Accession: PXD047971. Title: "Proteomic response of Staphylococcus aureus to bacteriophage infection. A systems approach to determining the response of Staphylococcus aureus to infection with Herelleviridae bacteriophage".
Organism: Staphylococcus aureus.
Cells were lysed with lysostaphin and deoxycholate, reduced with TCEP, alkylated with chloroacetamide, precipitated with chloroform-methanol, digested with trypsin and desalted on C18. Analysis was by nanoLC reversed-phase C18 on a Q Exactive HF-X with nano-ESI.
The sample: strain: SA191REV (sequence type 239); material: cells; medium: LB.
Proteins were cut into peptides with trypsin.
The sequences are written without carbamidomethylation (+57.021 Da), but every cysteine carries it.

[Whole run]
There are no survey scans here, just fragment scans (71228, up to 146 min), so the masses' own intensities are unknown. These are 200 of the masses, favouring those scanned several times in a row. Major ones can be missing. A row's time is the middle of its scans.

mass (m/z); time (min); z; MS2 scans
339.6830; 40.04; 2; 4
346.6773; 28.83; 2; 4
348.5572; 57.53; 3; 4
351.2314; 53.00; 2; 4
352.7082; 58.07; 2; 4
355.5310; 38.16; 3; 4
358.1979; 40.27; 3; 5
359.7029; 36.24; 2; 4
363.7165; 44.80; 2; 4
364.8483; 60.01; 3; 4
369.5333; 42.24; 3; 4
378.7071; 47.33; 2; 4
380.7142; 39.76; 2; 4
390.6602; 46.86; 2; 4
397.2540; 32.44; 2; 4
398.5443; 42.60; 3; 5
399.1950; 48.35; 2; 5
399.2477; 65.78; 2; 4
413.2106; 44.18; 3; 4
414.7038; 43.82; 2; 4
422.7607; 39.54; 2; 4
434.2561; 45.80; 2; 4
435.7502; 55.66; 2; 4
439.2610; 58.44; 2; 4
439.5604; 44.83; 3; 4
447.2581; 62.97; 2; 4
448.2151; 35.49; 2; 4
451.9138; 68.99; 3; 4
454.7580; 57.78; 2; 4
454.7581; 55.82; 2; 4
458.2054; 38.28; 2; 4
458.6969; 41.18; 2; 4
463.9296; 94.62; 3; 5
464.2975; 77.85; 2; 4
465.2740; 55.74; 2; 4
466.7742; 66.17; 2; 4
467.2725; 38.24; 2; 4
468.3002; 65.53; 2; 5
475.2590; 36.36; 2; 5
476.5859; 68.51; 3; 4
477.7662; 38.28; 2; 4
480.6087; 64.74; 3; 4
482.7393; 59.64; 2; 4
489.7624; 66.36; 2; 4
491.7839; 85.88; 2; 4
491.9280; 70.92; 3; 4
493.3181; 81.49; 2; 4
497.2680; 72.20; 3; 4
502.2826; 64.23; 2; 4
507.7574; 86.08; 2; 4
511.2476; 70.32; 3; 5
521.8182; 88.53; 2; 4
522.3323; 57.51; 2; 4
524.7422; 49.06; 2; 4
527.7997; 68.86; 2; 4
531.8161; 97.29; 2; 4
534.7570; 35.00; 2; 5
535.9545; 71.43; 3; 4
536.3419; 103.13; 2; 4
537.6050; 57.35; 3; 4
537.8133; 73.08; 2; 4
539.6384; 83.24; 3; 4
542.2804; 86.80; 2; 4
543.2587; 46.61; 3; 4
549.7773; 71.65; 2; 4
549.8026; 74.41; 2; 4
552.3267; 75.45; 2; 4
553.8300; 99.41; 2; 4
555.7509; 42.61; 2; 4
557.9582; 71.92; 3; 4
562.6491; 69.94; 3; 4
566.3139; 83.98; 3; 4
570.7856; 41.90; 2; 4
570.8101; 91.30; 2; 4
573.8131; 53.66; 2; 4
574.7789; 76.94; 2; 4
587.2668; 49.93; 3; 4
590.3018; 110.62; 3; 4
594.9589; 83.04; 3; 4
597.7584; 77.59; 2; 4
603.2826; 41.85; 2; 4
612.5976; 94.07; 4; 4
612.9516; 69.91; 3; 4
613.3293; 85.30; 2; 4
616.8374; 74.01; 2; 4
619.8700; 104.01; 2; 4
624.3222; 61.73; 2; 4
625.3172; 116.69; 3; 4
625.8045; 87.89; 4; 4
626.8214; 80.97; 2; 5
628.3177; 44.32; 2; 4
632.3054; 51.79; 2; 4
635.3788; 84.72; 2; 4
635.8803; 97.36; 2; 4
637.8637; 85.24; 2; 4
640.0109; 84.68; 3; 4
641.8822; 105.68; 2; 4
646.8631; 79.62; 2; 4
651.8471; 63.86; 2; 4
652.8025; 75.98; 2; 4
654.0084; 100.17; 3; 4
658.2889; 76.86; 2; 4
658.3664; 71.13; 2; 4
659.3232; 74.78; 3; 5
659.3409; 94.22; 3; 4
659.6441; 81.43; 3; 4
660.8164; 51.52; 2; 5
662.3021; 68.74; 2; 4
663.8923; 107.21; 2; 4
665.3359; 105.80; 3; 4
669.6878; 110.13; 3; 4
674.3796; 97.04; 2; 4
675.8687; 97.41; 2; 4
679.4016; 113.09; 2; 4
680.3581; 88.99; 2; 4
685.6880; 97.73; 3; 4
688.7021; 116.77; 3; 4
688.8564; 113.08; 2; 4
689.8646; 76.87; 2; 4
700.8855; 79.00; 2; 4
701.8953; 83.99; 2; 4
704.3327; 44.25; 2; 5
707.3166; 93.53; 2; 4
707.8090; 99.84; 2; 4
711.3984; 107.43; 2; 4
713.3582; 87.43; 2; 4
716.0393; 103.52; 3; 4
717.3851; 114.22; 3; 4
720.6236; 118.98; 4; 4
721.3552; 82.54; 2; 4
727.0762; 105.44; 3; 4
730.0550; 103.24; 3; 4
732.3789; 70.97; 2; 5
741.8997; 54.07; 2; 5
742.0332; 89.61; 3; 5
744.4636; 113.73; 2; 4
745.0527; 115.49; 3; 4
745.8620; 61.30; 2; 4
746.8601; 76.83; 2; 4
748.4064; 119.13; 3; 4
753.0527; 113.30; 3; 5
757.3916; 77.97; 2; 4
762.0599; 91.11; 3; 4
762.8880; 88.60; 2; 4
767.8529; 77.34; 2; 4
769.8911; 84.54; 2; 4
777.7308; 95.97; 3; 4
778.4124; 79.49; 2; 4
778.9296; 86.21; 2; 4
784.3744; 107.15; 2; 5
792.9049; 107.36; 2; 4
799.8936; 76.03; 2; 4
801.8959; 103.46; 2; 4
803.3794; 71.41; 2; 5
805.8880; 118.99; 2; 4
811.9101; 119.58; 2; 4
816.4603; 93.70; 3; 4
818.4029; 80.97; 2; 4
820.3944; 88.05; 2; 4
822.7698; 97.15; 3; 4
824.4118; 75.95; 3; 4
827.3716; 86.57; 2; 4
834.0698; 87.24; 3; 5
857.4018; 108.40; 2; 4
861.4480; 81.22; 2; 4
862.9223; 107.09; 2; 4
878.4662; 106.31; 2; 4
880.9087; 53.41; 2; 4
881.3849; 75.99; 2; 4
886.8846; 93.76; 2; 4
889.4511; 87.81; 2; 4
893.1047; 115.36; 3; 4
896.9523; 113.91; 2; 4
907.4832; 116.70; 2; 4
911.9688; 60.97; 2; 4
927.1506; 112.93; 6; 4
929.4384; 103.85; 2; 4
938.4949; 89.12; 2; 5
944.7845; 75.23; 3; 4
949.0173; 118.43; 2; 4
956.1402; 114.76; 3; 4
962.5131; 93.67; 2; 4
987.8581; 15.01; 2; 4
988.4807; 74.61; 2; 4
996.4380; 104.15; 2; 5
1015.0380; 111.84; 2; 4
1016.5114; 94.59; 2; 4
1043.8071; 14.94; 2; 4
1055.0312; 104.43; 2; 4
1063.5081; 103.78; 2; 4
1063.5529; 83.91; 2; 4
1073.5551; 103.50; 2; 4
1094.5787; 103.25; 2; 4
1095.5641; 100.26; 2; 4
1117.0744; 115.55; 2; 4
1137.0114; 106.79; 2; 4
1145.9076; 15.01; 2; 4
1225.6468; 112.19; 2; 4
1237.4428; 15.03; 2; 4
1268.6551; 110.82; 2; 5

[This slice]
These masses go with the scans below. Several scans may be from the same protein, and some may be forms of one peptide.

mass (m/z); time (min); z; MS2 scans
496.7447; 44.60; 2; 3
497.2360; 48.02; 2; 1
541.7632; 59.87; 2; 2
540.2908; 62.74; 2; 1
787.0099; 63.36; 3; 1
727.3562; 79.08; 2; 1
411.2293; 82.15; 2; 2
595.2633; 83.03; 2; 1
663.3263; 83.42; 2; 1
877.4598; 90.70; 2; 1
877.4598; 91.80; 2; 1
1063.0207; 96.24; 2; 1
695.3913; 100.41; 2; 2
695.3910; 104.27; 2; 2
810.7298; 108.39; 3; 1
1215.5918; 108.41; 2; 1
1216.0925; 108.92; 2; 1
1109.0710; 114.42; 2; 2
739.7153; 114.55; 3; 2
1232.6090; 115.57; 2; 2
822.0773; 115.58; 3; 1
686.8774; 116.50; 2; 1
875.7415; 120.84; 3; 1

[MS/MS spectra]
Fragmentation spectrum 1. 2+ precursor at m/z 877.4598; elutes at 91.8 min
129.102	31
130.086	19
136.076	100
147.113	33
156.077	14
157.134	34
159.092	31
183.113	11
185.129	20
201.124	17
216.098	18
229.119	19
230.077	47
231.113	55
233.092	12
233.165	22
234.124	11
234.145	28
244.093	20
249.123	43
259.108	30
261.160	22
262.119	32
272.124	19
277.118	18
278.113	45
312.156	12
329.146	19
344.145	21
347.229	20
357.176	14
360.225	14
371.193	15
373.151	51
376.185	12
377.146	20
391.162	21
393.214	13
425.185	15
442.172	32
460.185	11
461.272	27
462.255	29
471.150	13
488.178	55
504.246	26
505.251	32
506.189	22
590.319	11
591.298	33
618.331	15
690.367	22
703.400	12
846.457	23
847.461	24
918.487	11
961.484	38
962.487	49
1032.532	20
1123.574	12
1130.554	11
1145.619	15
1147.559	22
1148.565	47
Annotated peaks:
129.102	y1-H2O
130.086	y1-NH3
136.076	Imm-Y
147.113	y1
157.134	a2
185.129	b2
357.176	internal NLE
360.225	y3
425.185	internal YNF
461.272	y4
590.319	y5
591.298	b5-H2O
703.400	y6
918.487	y8
1032.532	y9
1145.619	y10
Proposed sequence: AIYNFLNTNLETNVK
Reliability: 0.99
Source protein: Bifunctional AAC/APH (aacA-aphD, P0A0C1)

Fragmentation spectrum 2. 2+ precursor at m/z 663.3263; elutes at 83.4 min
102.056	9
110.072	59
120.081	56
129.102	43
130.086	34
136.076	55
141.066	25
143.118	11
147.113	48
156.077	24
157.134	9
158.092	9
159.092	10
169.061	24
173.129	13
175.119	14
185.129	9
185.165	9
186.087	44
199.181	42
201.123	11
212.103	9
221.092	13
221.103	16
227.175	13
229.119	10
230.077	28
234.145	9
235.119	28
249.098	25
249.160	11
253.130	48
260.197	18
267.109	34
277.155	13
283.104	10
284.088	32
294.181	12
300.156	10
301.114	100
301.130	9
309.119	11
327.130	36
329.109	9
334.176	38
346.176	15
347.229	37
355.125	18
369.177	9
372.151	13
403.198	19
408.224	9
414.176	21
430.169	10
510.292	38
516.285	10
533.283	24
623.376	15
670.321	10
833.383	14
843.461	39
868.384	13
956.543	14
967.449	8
Annotated peaks:
102.056	Imm-E
110.072	Imm-H
120.081	Imm-F
129.102	y1-H2O
130.086	y1-NH3
136.076	Imm-Y
147.113	y1
199.181	a2
227.175	b2
277.155	y2-NH3
294.181	y2
408.224	y3
430.169	internal EHY
670.321	y5
833.383	y6
Proposed sequence: LIEHYFDNFK
Reliability: 0.75
Source protein: Bifunctional AAC/APH (aacA-aphD, P0A0C1), if the peptide is right

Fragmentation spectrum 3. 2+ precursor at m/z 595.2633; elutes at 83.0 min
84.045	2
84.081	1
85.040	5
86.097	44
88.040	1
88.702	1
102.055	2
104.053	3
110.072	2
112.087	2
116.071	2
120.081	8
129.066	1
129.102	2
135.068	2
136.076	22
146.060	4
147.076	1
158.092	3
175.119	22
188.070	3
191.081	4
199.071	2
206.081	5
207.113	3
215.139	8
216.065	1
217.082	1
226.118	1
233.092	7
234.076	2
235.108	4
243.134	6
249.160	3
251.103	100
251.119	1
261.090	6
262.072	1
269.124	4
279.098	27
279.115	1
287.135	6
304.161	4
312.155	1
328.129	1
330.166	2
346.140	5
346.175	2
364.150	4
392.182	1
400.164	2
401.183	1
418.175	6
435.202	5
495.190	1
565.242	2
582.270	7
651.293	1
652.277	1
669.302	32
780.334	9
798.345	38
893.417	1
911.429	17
Annotated peaks:
84.045	Imm-E-H2O
86.097	Imm-L/I
88.040	a1
102.055	Imm-E
104.053	Imm-M
112.087	Imm-R-NH3
120.081	Imm-F
136.076	Imm-Y
158.092	y1-NH3
175.119	y1
199.071	internal ES-H2O
207.113	internal SF-CO
215.139	internal IE-CO
217.082	internal ES
235.108	internal SF
243.134	internal IE
251.103	a2
251.119	internal FM-CO
261.090	b2-H2O
279.098	b2
279.115	internal FM
287.135	y2-NH3
304.161	y2
312.155	internal IES-H2O
330.166	internal IES
346.140	internal ESF-H2O
364.150	internal ESF
392.182	b3
418.175	y3-NH3
435.202	y3
495.190	internal ESFM
565.242	y4-NH3
582.270	y4
651.293	y5-H2O
652.277	y5-NH3
669.302	y5
780.334	y6-H2O
798.345	y6
893.417	y7-H2O
911.429	y7
Proposed sequence: DYIESFMER
Reliability: 0.99
Source protein: Bifunctional AAC/APH (aacA-aphD, P0A0C1)

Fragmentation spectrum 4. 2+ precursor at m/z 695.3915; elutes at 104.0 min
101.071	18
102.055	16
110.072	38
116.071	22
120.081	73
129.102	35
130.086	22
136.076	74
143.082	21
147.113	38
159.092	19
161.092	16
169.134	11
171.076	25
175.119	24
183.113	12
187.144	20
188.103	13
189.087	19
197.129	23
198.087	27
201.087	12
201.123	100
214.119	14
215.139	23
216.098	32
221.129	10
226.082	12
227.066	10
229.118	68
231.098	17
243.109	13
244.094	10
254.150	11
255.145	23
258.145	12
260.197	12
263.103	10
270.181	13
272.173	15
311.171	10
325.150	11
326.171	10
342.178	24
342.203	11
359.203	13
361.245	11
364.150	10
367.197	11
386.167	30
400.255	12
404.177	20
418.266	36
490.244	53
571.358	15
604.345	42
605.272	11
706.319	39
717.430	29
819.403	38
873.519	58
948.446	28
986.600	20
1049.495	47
Annotated peaks:
101.071	a1
102.055	Imm-E
136.076	Imm-Y
175.119	y1
226.082	b2-NH3
243.109	b2
325.150	b3-NH3
342.178	b3
Proposed sequence: QNVLEEYILLR
Reliability: 0.45
Source protein: Bifunctional AAC/APH (aacA-aphD, P0A0C1), if the peptide is right
Likely also present: DLLTEITDMSPR, 2+, precursor 695.85. Ions: b2 229.118, y2 272.173, b3 342.203, y3 359.203, y4 490.244, y5 605.272, y6 706.319, y7 819.403, y8 948.446, y9 1049.495

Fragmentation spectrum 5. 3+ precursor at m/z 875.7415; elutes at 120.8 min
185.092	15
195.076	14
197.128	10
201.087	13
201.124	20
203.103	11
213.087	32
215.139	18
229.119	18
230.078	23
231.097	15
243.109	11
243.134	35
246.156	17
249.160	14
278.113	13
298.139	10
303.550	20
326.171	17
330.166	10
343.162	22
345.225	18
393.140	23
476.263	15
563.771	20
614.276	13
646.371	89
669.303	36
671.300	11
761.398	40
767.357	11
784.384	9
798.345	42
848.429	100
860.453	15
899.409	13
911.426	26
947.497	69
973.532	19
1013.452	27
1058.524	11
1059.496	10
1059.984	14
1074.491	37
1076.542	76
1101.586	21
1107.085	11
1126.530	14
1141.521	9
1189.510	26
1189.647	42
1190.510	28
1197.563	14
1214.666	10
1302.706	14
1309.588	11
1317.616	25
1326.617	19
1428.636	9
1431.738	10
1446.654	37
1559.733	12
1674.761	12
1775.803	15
Annotated peaks:
203.103	a2
213.087	b2-H2O
231.097	b2
326.171	b3-H2O
330.166	internal DLT
343.162	internal NDL
393.140	internal YND
669.303	y5
767.357	b13-NH3++
798.345	y6
911.426	y7
1013.452	b17-NH3++
1059.496	y17++
1074.491	y8
1189.510	y9
1190.510	y9 isotope
1197.563	y19++
1317.616	y10
1428.636	y11-H2O
1446.654	y11
1559.733	y12
1674.761	y13
1775.803	y14
Proposed sequence: ETIYNDLTDIEKDYIESFMER at M+1
Reliability: 0.95
Source protein: Bifunctional AAC/APH (aacA-aphD, P0A0C1)

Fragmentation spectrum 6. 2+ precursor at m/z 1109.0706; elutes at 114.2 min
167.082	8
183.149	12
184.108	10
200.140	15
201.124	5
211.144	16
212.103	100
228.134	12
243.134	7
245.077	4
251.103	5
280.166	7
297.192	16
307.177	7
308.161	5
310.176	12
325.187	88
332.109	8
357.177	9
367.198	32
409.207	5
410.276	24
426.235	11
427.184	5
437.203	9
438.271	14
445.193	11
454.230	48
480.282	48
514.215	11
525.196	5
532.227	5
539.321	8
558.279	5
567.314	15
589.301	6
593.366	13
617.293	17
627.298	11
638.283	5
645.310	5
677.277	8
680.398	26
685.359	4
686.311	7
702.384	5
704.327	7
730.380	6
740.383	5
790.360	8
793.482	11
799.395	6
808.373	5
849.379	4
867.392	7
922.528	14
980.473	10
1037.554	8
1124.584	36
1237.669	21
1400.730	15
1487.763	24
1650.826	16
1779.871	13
Annotated peaks:
183.149	a2
184.108	internal PN-CO
200.140	internal NI-CO
201.124	internal IS
211.144	b2
212.103	internal PN
228.134	internal NI
243.134	internal IE
245.077	internal DE
251.103	internal YS
297.192	a3
307.177	b3-H2O
308.161	b3-NH3
310.176	y2
325.187	b3
332.109	internal SDE
357.177	internal NIE
367.198	y3
410.276	a4
438.271	b4
445.193	internal ISDE
454.230	internal PNIE
480.282	y4
539.321	a5
567.314	b5
593.366	y5
617.293	internal PNIEY
680.398	y6
702.384	a6
704.327	internal PNIEYS
730.380	b6
793.482	y7
799.395	b7-H2O
922.528	y8
980.473	b8
1037.554	y9
1124.584	y10
1237.669	y11
1400.730	y12
1487.763	y13
1650.826	y14
1779.871	y15
Proposed sequence: IPNIEYSYISDELSILGYK
Reliability: 0.99
Source protein: Bifunctional AAC/APH (aacA-aphD, P0A0C1)

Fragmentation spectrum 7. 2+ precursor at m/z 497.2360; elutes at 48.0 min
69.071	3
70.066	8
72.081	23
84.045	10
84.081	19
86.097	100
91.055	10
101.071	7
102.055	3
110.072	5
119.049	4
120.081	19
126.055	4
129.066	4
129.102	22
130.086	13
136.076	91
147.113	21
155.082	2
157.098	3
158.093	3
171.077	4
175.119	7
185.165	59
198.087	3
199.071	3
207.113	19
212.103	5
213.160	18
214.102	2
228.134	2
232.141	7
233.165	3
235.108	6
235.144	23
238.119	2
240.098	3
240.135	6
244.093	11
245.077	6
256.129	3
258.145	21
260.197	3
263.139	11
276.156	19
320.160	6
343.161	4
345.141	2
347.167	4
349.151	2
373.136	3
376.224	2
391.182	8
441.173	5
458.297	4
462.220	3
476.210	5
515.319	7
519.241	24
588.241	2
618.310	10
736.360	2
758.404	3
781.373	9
Annotated peaks:
84.045	Imm-E-H2O
86.097	Imm-L/I
101.071	a1
102.055	Imm-E
120.081	Imm-F
158.093	y1-NH3
175.119	y1
232.141	y2
240.098	b2-H2O
347.167	y3
476.210	y4
519.241	internal EFIE
736.360	y6
Proposed sequence: QEFIEN[Deamidated]GR
Reliability: 0.75
Source protein: Bifunctional AAC/APH (aacA-aphD, P0A0C1), if the peptide is right

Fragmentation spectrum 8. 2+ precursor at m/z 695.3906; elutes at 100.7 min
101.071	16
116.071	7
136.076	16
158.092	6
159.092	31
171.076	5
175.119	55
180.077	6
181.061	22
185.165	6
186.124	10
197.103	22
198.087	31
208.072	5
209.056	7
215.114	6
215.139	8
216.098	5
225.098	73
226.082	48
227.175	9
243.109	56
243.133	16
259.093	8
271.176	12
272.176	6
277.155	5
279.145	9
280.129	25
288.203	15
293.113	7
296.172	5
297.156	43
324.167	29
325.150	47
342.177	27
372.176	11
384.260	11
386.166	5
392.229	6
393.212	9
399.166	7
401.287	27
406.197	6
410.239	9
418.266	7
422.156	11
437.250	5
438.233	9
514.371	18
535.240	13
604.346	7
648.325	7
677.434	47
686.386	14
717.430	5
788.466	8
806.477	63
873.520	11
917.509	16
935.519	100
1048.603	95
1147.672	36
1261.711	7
Annotated peaks:
101.071	a1
136.076	Imm-Y
158.092	y1-NH3
175.119	y1
215.114	a2
215.139	internal LE-CO
225.098	b2-H2O
226.082	b2-NH3
227.175	internal IL
243.109	b2
243.133	internal LE
259.093	internal EE
271.176	y2-NH3
277.155	internal YI
288.203	y2
293.113	internal EY
324.167	b3-H2O
325.150	b3-NH3
342.177	b3
372.176	internal LEE
384.260	y3-NH3
401.287	y3
406.197	internal EYI
422.156	internal EEY
437.250	b4-H2O
438.233	b4-NH3
514.371	y4
535.240	internal LEEY
677.434	y5
686.386	precursor-H2O++
788.466	y6-H2O
806.477	y6
917.509	y7-H2O
935.519	y7
1048.603	y8
1147.672	y9
1261.711	y10
Proposed sequence: QNVLEEYILLR
Reliability: 0.99
Source protein: Bifunctional AAC/APH (aacA-aphD, P0A0C1)

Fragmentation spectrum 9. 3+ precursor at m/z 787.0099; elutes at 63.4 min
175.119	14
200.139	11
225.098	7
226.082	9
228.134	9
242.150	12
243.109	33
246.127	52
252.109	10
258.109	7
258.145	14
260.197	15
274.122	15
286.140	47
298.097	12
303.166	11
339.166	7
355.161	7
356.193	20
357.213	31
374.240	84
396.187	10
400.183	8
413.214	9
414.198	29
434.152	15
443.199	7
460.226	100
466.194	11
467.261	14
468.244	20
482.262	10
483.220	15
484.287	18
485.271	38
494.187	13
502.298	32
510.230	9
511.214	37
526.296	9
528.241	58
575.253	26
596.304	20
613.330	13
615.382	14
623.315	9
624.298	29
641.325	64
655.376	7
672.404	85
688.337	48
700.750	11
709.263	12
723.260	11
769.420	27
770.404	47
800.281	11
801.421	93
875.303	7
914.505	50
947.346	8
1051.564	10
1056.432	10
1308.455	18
Annotated peaks:
175.119	y1
246.127	a2
274.122	b2
286.140	internal LDG
400.183	internal LDGN
434.152	b3
443.199	y4-NH3
460.226	y4
575.253	y5
688.337	y6
723.260	b11++
800.281	b6
801.421	y7
914.505	y8
947.346	b7
1051.564	y9
1308.455	b10
Proposed sequence: CLCHNDFSCNHLLLDGNNR
Reliability: 0.99
Source protein: Bifunctional AAC/APH (aacA-aphD, P0A0C1)

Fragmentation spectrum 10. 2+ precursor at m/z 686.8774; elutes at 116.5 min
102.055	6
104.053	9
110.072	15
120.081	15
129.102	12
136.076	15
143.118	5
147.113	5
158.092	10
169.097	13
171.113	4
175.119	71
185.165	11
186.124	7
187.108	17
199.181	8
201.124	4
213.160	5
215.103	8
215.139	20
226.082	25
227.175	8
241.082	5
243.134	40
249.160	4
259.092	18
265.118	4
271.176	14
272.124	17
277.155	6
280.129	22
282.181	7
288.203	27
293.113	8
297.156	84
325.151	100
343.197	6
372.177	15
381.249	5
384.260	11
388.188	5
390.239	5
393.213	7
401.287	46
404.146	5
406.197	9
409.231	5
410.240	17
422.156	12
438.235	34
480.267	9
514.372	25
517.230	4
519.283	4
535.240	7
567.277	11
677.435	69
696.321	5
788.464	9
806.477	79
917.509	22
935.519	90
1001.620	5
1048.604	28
Relative to scan 8, this peptide measures about 17.03 Da lighter. The peaks in common include that scan's y1, y2, y3, y4, y5, y6, y7 and y8. Shifted by that mass: scan 8's b2 to 226.082, b3 to 325.151.
Annotated peaks:
102.055	Imm-E
136.076	Imm-Y
158.092	y1-NH3
175.119	y1
185.165	internal VL-CO
199.181	internal IL-CO
213.160	internal VL
215.139	internal LE-CO
226.082	b2
227.175	internal IL
241.082	internal EE-H2O
243.134	internal LE
249.160	internal YI-CO
259.092	internal EE
265.118	internal EY-CO
271.176	y2-NH3
277.155	internal YI
288.203	y2
293.113	internal EY
297.156	a3
325.151	b3
372.177	internal LEE
384.260	y3-NH3
388.188	internal EYI-H2O
390.239	internal YIL
401.287	y3
404.146	internal EEY-H2O
406.197	internal EYI
410.240	a4
422.156	internal EEY
438.235	b4
514.372	y4
519.283	internal EYIL
535.240	internal LEEY
567.277	b5
677.435	y5
696.321	b6
788.464	y6-H2O
806.477	y6
917.509	y7-H2O
935.519	y7
1048.604	y8
Proposed sequence: [Gln->pyro-Glu]-QNVLEEYILLR
Reliability: 0.99
Source protein: Bifunctional AAC/APH (aacA-aphD, P0A0C1)

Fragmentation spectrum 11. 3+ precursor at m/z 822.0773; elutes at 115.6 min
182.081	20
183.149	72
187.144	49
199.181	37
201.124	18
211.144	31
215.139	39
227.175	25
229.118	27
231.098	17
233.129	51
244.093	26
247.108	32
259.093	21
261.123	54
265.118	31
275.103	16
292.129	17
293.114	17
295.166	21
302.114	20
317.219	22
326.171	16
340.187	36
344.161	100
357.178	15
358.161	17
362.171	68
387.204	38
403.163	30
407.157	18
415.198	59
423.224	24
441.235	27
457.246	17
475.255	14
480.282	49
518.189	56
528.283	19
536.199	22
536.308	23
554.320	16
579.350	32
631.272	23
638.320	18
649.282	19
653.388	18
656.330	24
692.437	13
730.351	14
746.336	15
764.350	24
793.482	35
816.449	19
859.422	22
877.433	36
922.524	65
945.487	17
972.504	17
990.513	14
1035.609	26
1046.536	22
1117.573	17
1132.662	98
Annotated peaks:
265.118	a2
275.103	b2-H2O
293.114	b2
317.219	y3
340.187	internal PIE
357.178	internal QDI
358.161	internal VEE
403.163	b3-H2O
407.157	internal YQD
441.235	internal PIET
480.282	y4
518.189	b4-H2O
536.199	b4
554.320	internal PIETI
579.350	y5
631.272	b5-H2O
649.282	b5
653.388	internal PIETIV
692.437	y6
793.482	y7
922.524	y8
1035.609	y9
1132.662	y10
Proposed sequence: EYQDIVEEYYPIETIVYGIK
Reliability: 0.99
Source protein: Bifunctional AAC/APH (aacA-aphD, P0A0C1)

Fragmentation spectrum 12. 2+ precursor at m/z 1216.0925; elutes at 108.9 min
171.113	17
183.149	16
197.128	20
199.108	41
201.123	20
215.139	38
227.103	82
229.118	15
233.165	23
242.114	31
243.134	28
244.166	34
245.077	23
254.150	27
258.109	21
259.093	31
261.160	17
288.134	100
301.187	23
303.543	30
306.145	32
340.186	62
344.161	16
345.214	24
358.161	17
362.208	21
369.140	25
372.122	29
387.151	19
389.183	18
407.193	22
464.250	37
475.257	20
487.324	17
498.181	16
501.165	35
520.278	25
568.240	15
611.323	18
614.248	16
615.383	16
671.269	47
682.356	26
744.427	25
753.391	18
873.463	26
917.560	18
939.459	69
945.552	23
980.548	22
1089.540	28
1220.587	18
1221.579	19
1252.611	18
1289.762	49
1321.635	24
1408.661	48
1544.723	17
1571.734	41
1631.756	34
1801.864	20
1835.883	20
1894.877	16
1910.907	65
Annotated peaks:
288.134	b3-H2O
306.145	b3
340.186	internal PEI
362.208	internal TFL
369.140	internal EEQ-H2O
387.151	internal EEQ
487.324	y4
520.278	b5
615.383	y5
744.427	y6
873.463	y7
1089.540	y9
1220.587	y10
1321.635	y11
1408.661	y12
1571.734	y13
1910.907	y16
Proposed sequence: GTFLTPEIYSTMSEEEQNLLK at M+1
Reliability: 0.95
Source protein: Bifunctional AAC/APH (aacA-aphD, P0A0C1)

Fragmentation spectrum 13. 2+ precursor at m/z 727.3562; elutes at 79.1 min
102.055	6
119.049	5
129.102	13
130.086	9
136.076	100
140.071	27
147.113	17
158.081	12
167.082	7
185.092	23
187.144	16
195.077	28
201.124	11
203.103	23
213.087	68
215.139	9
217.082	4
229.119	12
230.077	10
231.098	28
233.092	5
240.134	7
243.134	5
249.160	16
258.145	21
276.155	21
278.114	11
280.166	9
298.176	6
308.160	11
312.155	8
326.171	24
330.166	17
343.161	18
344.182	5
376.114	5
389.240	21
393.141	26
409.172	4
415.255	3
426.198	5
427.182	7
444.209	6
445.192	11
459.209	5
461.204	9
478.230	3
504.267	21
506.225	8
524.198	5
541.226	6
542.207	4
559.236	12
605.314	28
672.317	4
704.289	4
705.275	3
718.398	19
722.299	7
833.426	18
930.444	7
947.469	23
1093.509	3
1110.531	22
Annotated peaks:
102.055	a1
129.102	y1-H2O
130.086	y1-NH3
136.076	Imm-Y
147.113	y1
187.144	internal TI-CO
201.124	internal DL-CO
203.103	a2
213.087	b2-H2O
215.139	internal TI
217.082	internal TD
229.119	internal DL
230.077	internal ND
231.098	b2
243.134	internal IE
258.145	y2-H2O
276.155	y2
278.114	internal YN
312.155	internal DLT-H2O
326.171	b3-H2O
330.166	internal DLT
343.161	internal NDL
344.182	b3
389.240	y3
393.141	internal YND
444.209	internal NDLT
445.192	internal DLTD
459.209	internal TDIE
504.267	y4
506.225	internal IYND
605.314	y5
718.398	y6
833.426	y7
930.444	y8-NH3
947.469	y8
1093.509	y9-NH3
1110.531	y9
Proposed sequence: ETIYNDLTDIEK
Reliability: 0.99
Source protein: Bifunctional AAC/APH (aacA-aphD, P0A0C1)

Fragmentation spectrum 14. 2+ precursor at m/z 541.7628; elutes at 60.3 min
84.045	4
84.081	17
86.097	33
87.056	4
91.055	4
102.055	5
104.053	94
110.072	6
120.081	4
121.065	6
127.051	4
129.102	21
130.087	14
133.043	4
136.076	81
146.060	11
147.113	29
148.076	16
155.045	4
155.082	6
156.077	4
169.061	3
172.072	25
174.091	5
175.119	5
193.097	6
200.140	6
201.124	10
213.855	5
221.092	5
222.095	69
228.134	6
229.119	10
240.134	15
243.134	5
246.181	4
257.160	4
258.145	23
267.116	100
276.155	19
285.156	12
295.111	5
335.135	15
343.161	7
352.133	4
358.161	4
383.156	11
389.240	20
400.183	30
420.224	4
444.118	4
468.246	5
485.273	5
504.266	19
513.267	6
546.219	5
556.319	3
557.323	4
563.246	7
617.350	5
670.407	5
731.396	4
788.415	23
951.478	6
Annotated peaks:
84.045	Imm-E-H2O
84.081	Imm-K-NH3
86.097	Imm-L/I
87.056	Imm-N
102.055	Imm-E
104.053	Imm-M
129.102	y1-H2O
130.087	y1-NH3
136.076	Imm-Y
147.113	y1
172.072	internal GN
193.097	internal YG-CO
200.140	internal NI-CO
201.124	internal ID-CO
221.092	internal YG
228.134	internal NI
229.119	internal ID
243.134	internal IE
258.145	y2-H2O
267.116	a2
276.155	y2
285.156	internal GNI
295.111	b2
335.135	internal YGN
343.161	internal NID
352.133	b3
358.161	internal DIE
389.240	y3
400.183	internal GNID
504.266	y4
617.350	y5
731.396	y6
788.415	y7
951.478	y8
Proposed sequence: MYGNIDIEK
Reliability: 0.99
Source protein: Bifunctional AAC/APH (aacA-aphD, P0A0C1)

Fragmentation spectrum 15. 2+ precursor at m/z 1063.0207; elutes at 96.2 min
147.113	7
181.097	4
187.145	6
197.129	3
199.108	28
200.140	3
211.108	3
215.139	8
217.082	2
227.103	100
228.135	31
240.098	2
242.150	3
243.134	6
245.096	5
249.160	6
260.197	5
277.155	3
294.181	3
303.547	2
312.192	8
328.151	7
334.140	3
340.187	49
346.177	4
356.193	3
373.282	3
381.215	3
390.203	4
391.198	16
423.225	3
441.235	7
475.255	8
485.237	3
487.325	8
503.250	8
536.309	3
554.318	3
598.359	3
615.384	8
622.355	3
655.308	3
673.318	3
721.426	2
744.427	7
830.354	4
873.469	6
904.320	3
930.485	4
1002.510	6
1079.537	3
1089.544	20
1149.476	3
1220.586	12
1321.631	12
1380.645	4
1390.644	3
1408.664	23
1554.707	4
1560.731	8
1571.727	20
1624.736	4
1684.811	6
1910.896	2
Annotated peaks:
147.113	y1
187.145	a2
197.129	b2-H2O
215.139	b2
260.197	y2
294.181	b3-H2O
312.192	b3
328.151	internal TPE
340.187	internal PEI
356.193	internal QNL
373.282	y3
423.225	b4-H2O
441.235	b4
485.237	internal EQNL
487.325	y4
503.250	internal PEIY
536.309	b5-H2O
554.318	b5
598.359	y5-NH3
615.384	y5
744.427	y6
873.469	y7
1002.510	y8
1089.544	y9
1220.586	y10
1321.631	y11
1390.644	y12-H2O
1408.664	y12
1554.707	y13-NH3
1571.727	y13
1684.811	y14
1910.896	y16
Proposed sequence: LTPEIYSTMSEEEQNLLK
Reliability: 0.99
Source protein: Bifunctional AAC/APH (aacA-aphD, P0A0C1)

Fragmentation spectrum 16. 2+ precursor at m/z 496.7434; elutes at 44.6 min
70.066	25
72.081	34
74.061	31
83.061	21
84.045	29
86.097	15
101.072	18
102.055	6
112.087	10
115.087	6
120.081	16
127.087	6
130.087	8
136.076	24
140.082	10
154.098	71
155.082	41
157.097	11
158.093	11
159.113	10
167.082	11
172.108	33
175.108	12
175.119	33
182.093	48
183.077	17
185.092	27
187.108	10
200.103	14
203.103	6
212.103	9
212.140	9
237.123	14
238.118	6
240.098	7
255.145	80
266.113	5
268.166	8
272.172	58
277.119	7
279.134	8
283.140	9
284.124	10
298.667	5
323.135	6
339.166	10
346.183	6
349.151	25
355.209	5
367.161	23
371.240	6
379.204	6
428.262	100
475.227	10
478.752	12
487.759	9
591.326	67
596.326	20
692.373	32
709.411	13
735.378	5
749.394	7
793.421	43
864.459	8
Annotated peaks:
84.045	Imm-E-H2O
86.097	Imm-L/I
101.072	a1
102.055	Imm-E
112.087	Imm-R-NH3
120.081	Imm-F
158.093	y1-NH3
175.119	y1
238.118	y4++
240.098	b2-H2O
346.183	y3
475.227	y4
735.378	y6
Proposed sequence: QEFIENGR
Reliability: 0.90
Source protein: Bifunctional AAC/APH (aacA-aphD, P0A0C1)
Likely also present: QATTYGVPR, 2+, precursor 496.76. Ions: b2 200.103, y2 272.172, y3 371.240, y4 428.262, y5 591.326, y6 692.373, y7 793.421, y8 864.459

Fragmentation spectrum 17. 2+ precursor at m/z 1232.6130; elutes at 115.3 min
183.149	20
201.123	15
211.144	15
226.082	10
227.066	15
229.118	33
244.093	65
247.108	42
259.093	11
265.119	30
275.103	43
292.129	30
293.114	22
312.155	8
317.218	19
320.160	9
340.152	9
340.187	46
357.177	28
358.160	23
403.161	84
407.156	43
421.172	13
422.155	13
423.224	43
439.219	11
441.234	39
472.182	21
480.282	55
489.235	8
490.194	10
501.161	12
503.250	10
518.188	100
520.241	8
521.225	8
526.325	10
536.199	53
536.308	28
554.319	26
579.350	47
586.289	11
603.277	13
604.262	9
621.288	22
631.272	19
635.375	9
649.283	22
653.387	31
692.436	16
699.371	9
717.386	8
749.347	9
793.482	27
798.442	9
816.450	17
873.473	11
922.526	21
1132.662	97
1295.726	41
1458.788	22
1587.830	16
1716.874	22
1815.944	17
The same neutral mass as scan 11, at another charge and at about the same time. Shared peaks include scan 11's b5, y3, y4, y5, y6, y7, y8 and y10.
Annotated peaks:
183.149	internal PI-CO
201.123	internal DI-CO
211.144	internal PI
229.118	internal DI
244.093	internal QD
259.093	internal EE
265.119	a2
275.103	b2-H2O
292.129	internal YQ
293.114	b2
317.218	y3
320.160	internal VYG
340.152	internal VEE-H2O
340.187	internal PIE
357.177	internal QDI
358.160	internal VEE
403.161	b3-H2O
407.156	internal YQD
421.172	b3
422.155	internal EEY
441.234	internal PIET
480.282	y4
503.250	internal YPIE
518.188	b4-H2O
520.241	internal YQDI
521.225	internal VEEY
536.199	b4
554.319	internal PIETI
579.350	y5
621.288	a5
631.272	b5-H2O
649.283	b5
653.387	internal PIETIV
692.436	y6
793.482	y7
922.526	y8
1132.662	y10
1295.726	y11
1458.788	y12
1587.830	y13
1716.874	y14
1815.944	y15
Proposed sequence: EYQDIVEEYYPIETIVYGIK
Reliability: 0.99
Source protein: Bifunctional AAC/APH (aacA-aphD, P0A0C1)

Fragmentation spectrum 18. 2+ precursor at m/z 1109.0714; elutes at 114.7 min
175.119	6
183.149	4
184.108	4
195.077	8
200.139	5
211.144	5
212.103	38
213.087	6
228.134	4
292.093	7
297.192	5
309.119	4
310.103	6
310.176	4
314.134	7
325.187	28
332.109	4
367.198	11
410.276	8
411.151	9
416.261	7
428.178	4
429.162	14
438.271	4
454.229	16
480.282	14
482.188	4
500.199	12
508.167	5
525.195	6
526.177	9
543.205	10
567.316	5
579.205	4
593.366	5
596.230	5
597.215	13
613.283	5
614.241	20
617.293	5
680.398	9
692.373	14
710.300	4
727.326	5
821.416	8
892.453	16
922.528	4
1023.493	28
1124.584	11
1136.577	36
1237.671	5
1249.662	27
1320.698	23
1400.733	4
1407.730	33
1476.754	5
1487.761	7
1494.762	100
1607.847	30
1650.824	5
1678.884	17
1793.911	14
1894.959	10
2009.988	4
The same precursor as scan 6 and at about the same time. The peaks in common include that scan's y5, y6, y8, y10, y11, y12, y13 and y14.
Annotated peaks:
183.149	a2
211.144	b2
297.192	a3
310.176	y2
325.187	b3
367.198	y3
410.276	a4
438.271	b4
480.282	y4
567.316	b5
593.366	y5
680.398	y6
922.528	y8
1124.584	y10
1237.671	y11
1400.733	y12
1487.761	y13
1650.824	y14
Proposed sequence: IPNIEYSYISDELSILGYK
Reliability: 0.99
Source protein: Bifunctional AAC/APH (aacA-aphD, P0A0C1)

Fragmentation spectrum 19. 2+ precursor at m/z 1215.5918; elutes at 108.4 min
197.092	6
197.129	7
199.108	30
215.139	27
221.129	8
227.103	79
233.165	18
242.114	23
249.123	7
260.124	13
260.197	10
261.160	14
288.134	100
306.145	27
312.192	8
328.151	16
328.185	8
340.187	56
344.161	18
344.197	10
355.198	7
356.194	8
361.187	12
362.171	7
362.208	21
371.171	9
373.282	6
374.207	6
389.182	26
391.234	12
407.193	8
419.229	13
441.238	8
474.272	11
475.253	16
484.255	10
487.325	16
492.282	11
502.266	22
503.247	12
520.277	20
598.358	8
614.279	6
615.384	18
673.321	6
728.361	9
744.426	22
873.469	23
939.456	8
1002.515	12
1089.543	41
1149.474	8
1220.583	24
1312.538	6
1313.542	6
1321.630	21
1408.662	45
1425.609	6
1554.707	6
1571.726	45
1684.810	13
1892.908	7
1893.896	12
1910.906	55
Compared with scan 15, this peptide measures about 305.14 Da heavier. Recurring here: scan 15's y8, y9, y10, y11, y12, y13, y14 and y16. Moved by the same mass: that scan's b2 to 520.277 (b5 here).
Annotated peaks:
197.129	internal LT-H2O
199.108	internal TP
215.139	internal LT
221.129	internal TF-CO
227.103	internal PE
233.165	internal FL-CO
249.123	internal TF
260.197	y2
261.160	internal FL
288.134	b3-H2O
306.145	b3
312.192	internal LTP
328.151	internal TPE
340.187	internal PEI
344.197	internal TFL-H2O
356.194	internal QNL
362.208	internal TFL
373.282	y3
391.234	a4
419.229	b4
441.238	internal LTPE
487.325	y4
492.282	a5
502.266	b5-H2O
503.247	internal PEIY
520.277	b5
598.358	y5-NH3
615.384	y5
728.361	b7-H2O
744.426	y6
873.469	y7
1002.515	y8
1089.543	y9
1220.583	y10
1321.630	y11
1408.662	y12
1554.707	y13-NH3
1571.726	y13
1684.810	y14
1892.908	y16-H2O
1893.896	y16-NH3
1910.906	y16
Proposed sequence: GTFLTPEIYSTMSEEEQNLLK
Reliability: 0.99
Source protein: Bifunctional AAC/APH (aacA-aphD, P0A0C1)

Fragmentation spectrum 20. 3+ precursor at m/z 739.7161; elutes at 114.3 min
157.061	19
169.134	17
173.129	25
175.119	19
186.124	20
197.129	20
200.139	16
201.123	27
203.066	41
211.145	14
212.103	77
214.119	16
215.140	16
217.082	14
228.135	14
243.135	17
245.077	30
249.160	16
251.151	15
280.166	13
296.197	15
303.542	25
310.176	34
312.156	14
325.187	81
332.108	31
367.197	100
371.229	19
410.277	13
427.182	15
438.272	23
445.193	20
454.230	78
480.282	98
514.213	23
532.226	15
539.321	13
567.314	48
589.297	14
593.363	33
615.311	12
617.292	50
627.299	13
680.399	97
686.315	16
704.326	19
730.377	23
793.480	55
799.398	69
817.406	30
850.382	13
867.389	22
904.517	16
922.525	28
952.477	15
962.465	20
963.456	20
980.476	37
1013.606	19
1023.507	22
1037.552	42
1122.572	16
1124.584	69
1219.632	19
Same neutral mass as scan 6, at another charge and at about the same time. Recurring here: that scan's y3, y4, y5, y6, y7, y8, y9 and y10.
Annotated peaks:
173.129	internal IS-CO
200.139	internal NI-CO
201.123	internal IS
203.066	internal SD
211.145	b2
212.103	internal PN
215.140	internal IE-CO
217.082	internal DE-CO
228.135	internal NI
243.135	internal IE
245.077	internal DE
310.176	y2
325.187	b3
332.108	internal SDE
367.197	y3
371.229	internal SILG
410.277	a4
438.272	b4
445.193	internal ISDE
454.230	internal PNIE
480.282	y4
539.321	a5
567.314	b5
593.363	y5
617.292	internal PNIEY
680.399	y6
704.326	internal PNIEYS
730.377	b6
793.480	y7
799.398	b7-H2O
817.406	b7
904.517	y8-H2O
922.525	y8
952.477	a8
962.465	b8-H2O
980.476	b8
1037.552	y9
1124.584	y10
Proposed sequence: IPNIEYSYISDELSILGYK
Reliability: 0.99
Source protein: Bifunctional AAC/APH (aacA-aphD, P0A0C1)

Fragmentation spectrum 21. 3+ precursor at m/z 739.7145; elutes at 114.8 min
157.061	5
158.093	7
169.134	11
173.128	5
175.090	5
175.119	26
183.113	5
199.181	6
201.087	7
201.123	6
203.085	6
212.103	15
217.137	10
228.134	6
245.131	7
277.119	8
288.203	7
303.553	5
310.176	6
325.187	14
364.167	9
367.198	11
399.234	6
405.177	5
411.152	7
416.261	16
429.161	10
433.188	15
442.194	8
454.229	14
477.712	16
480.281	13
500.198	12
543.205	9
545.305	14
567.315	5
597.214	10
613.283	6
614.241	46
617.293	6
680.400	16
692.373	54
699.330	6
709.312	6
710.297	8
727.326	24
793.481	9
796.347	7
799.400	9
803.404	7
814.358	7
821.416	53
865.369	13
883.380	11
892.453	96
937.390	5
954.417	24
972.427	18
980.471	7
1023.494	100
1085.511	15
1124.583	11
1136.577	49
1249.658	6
The same precursor as scan 20. The peaks in common include that scan's b5, b8, y2, y3, y4, y6, y7 and y10.
Annotated peaks:
310.176	y2
325.187	b3
367.198	y3
480.281	y4
567.315	b5
680.400	y6
793.481	y7
799.400	b7-H2O
980.471	b8
1124.583	y10
Proposed sequence: IPNIEYSYISDELSILGYK
Reliability: 0.90
Source protein: Bifunctional AAC/APH (aacA-aphD, P0A0C1)

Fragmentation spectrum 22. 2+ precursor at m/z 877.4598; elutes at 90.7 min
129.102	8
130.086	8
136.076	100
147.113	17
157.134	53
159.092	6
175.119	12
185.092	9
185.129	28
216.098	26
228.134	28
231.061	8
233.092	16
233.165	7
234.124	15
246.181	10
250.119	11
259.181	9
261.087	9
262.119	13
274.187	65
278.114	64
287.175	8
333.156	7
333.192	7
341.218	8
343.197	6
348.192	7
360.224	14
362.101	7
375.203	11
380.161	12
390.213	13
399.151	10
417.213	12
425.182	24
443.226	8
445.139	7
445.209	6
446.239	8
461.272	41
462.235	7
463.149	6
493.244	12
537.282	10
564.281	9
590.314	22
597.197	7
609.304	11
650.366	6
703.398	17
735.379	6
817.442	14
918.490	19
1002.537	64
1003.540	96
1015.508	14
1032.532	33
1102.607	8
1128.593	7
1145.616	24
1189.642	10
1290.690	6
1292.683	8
The same precursor as scan 1. The peaks in common include scan 1's y1, y3, y4, y5, y6, y8, y9 and y10.
Annotated peaks:
129.102	y1-H2O
130.086	y1-NH3
136.076	Imm-Y
147.113	y1
157.134	a2
185.129	b2
216.098	internal NT
228.134	internal LN
234.124	internal NF-CO
246.181	y2
250.119	internal YN-CO
262.119	internal NF
278.114	internal YN
343.197	y3-NH3
348.192	b3
360.224	y3
375.203	internal NFL
425.182	internal YNF
443.226	internal LNTN
445.209	b4-NH3
461.272	y4
462.235	b4
590.314	y5
609.304	b5
703.398	y6
817.442	y7
918.490	y8
1015.508	y9-NH3
1032.532	y9
1128.593	y10-NH3
1145.616	y10
1292.683	y11
Proposed sequence: AIYNFLNTNLETNVK
Reliability: 0.99
Source protein: Bifunctional AAC/APH (aacA-aphD, P0A0C1)
Likely also present: DDMTTSVPGIFAAGDVR, 2+, precursor 876.42. Ions: y1 175.119, b2 231.061, y2 274.187, b3 362.101, y4 446.239, b4 463.149, y7 735.379, y10 1002.537

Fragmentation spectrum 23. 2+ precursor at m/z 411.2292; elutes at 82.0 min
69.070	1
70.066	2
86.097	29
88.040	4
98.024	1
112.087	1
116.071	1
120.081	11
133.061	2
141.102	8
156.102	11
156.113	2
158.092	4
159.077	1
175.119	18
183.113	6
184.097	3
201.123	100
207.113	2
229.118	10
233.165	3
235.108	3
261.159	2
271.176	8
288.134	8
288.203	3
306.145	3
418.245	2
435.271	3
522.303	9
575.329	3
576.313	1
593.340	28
Annotated peaks:
86.097	Imm-L/I
88.040	a1
112.087	Imm-R-NH3
120.081	Imm-F
158.092	y1-NH3
159.077	internal AS
175.119	y1
201.123	a2
207.113	internal SF-CO
229.118	b2
233.165	internal FL-CO
235.108	internal SF
261.159	internal FL
271.176	y2-NH3
288.134	internal ASF-H2O
288.203	y2
306.145	internal ASF
418.245	y3-NH3
435.271	y3
522.303	y4
575.329	y5-H2O
576.313	y5-NH3
593.340	y5
Proposed sequence: DIASFLR
Reliability: 0.99
Source protein: Bifunctional AAC/APH (aacA-aphD, P0A0C1)

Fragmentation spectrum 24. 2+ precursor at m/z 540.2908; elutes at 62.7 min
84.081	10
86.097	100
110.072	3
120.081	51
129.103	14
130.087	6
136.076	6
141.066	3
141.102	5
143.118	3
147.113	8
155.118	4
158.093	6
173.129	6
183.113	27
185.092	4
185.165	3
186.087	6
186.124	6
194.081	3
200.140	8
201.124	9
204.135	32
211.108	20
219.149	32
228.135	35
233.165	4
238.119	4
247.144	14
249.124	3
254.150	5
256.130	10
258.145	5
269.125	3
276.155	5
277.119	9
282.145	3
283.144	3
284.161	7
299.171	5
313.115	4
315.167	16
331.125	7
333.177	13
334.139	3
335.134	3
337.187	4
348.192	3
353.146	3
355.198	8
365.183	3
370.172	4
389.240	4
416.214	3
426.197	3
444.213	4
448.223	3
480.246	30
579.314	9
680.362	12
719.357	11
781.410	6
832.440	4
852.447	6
Annotated peaks:
84.081	Imm-K-NH3
86.097	Imm-L/I
120.081	Imm-F
129.103	y1-H2O
130.087	y1-NH3
147.113	y1
158.093	internal NA-CO
173.129	internal TV-CO
183.113	internal TV-H2O
186.087	internal NA
186.124	y2-H2O
200.140	a2
201.124	internal TV
204.135	y2
211.108	b2-NH3
219.149	internal VF-CO
228.135	b2
247.144	internal VF
249.124	internal FE-CO
277.119	internal FE
282.145	b3-NH3
299.171	b3
315.167	y3-H2O
333.177	y3
334.139	internal FEG
348.192	internal TVF
480.246	y4
579.314	y5
680.362	y6
781.410	y7
852.447	y8
Proposed sequence: LNATTVFEGK
Reliability: 0.99
Source protein: Bifunctional AAC/APH (aacA-aphD, P0A0C1)

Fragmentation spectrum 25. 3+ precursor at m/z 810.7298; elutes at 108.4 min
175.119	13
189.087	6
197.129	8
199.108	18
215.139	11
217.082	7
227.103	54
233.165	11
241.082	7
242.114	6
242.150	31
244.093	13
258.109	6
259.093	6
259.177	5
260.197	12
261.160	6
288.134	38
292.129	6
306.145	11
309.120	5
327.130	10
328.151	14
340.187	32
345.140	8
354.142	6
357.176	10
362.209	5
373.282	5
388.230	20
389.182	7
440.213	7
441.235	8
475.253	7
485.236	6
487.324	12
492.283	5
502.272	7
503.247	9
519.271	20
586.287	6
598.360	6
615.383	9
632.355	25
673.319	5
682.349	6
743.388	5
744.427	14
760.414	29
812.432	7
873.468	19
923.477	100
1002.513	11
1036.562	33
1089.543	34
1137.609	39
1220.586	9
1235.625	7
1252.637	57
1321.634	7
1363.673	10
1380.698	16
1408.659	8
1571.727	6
Same neutral mass as scan 19, at another charge and at about the same time. Recurring here: scan 19's y6, y7, y8, y9, y10, y11, y12 and y13.
Annotated peaks:
260.197	y2
288.134	b3-H2O
306.145	b3
328.151	internal TPE
340.187	internal PEI
362.209	internal TFL
373.282	y3
441.235	internal LTPE
487.324	y4
502.272	b5-H2O
503.247	internal PEIY
598.360	y5-NH3
615.383	y5
744.427	y6
873.468	y7
1002.513	y8
1089.543	y9
1220.586	y10
1321.634	y11
1408.659	y12
1571.727	y13
Proposed sequence: GTFLTPEIYSTMSEEEQNLLK
Reliability: 0.99
Source protein: Bifunctional AAC/APH (aacA-aphD, P0A0C1)
Likely also present: GALQDTIYQLMGGVR, 2+, precursor 811.42. Ions: y1 175.119, b3 242.150, y4 388.230, b5 485.236, y5 519.271, b6 586.287, y6 632.355, y7 760.414, y8 923.477, y9 1036.562, y10 1137.609, y11 1252.637, y12 1380.698

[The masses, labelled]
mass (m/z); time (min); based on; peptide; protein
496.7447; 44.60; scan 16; QEFIENGR; aacA-aphD
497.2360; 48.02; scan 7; QEFIEN[Deamidated]GR (uncertain); aacA-aphD, if the peptide is right
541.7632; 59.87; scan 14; MYGNIDIEK; aacA-aphD
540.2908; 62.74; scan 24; LNATTVFEGK; aacA-aphD
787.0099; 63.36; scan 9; CLCHNDFSCNHLLLDGNNR; aacA-aphD
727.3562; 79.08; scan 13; ETIYNDLTDIEK; aacA-aphD
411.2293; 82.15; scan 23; DIASFLR; aacA-aphD
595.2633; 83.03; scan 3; DYIESFMER; aacA-aphD
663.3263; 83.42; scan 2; LIEHYFDNFK (uncertain); aacA-aphD, if the peptide is right
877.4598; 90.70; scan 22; AIYNFLNTNLETNVK; aacA-aphD
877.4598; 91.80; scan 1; AIYNFLNTNLETNVK; aacA-aphD
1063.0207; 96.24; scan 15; LTPEIYSTMSEEEQNLLK; aacA-aphD
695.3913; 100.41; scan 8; QNVLEEYILLR; aacA-aphD
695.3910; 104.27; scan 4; QNVLEEYILLR (only a guess); aacA-aphD, if the peptide is right
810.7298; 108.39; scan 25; GTFLTPEIYSTMSEEEQNLLK; aacA-aphD
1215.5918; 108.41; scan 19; GTFLTPEIYSTMSEEEQNLLK; aacA-aphD
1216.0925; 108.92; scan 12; GTFLTPEIYSTMSEEEQNLLK at M+1; aacA-aphD
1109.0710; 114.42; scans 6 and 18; IPNIEYSYISDELSILGYK; aacA-aphD
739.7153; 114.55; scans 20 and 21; IPNIEYSYISDELSILGYK; aacA-aphD
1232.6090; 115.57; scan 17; EYQDIVEEYYPIETIVYGIK; aacA-aphD
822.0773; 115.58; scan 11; EYQDIVEEYYPIETIVYGIK; aacA-aphD
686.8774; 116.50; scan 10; [Gln->pyro-Glu]-QNVLEEYILLR; aacA-aphD
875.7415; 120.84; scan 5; ETIYNDLTDIEKDYIESFMER at M+1; aacA-aphD

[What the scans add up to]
- Scans 1, 3, 5, 6, 8, 9, 10, 11, 12, 13, 14, 15, 16, 17, 18, 19, 20, 21, 22, 23, 24 and 25: 14 peptides of Bifunctional AAC/APH (aacA-aphD, P0A0C1). These scans cover residues 242-275, 279-299, 301-307, 326-367, 369-387, 428-436, 439-458 and 462-469 of its 479 residues. Scans 2, 4 and 7 may belong here too.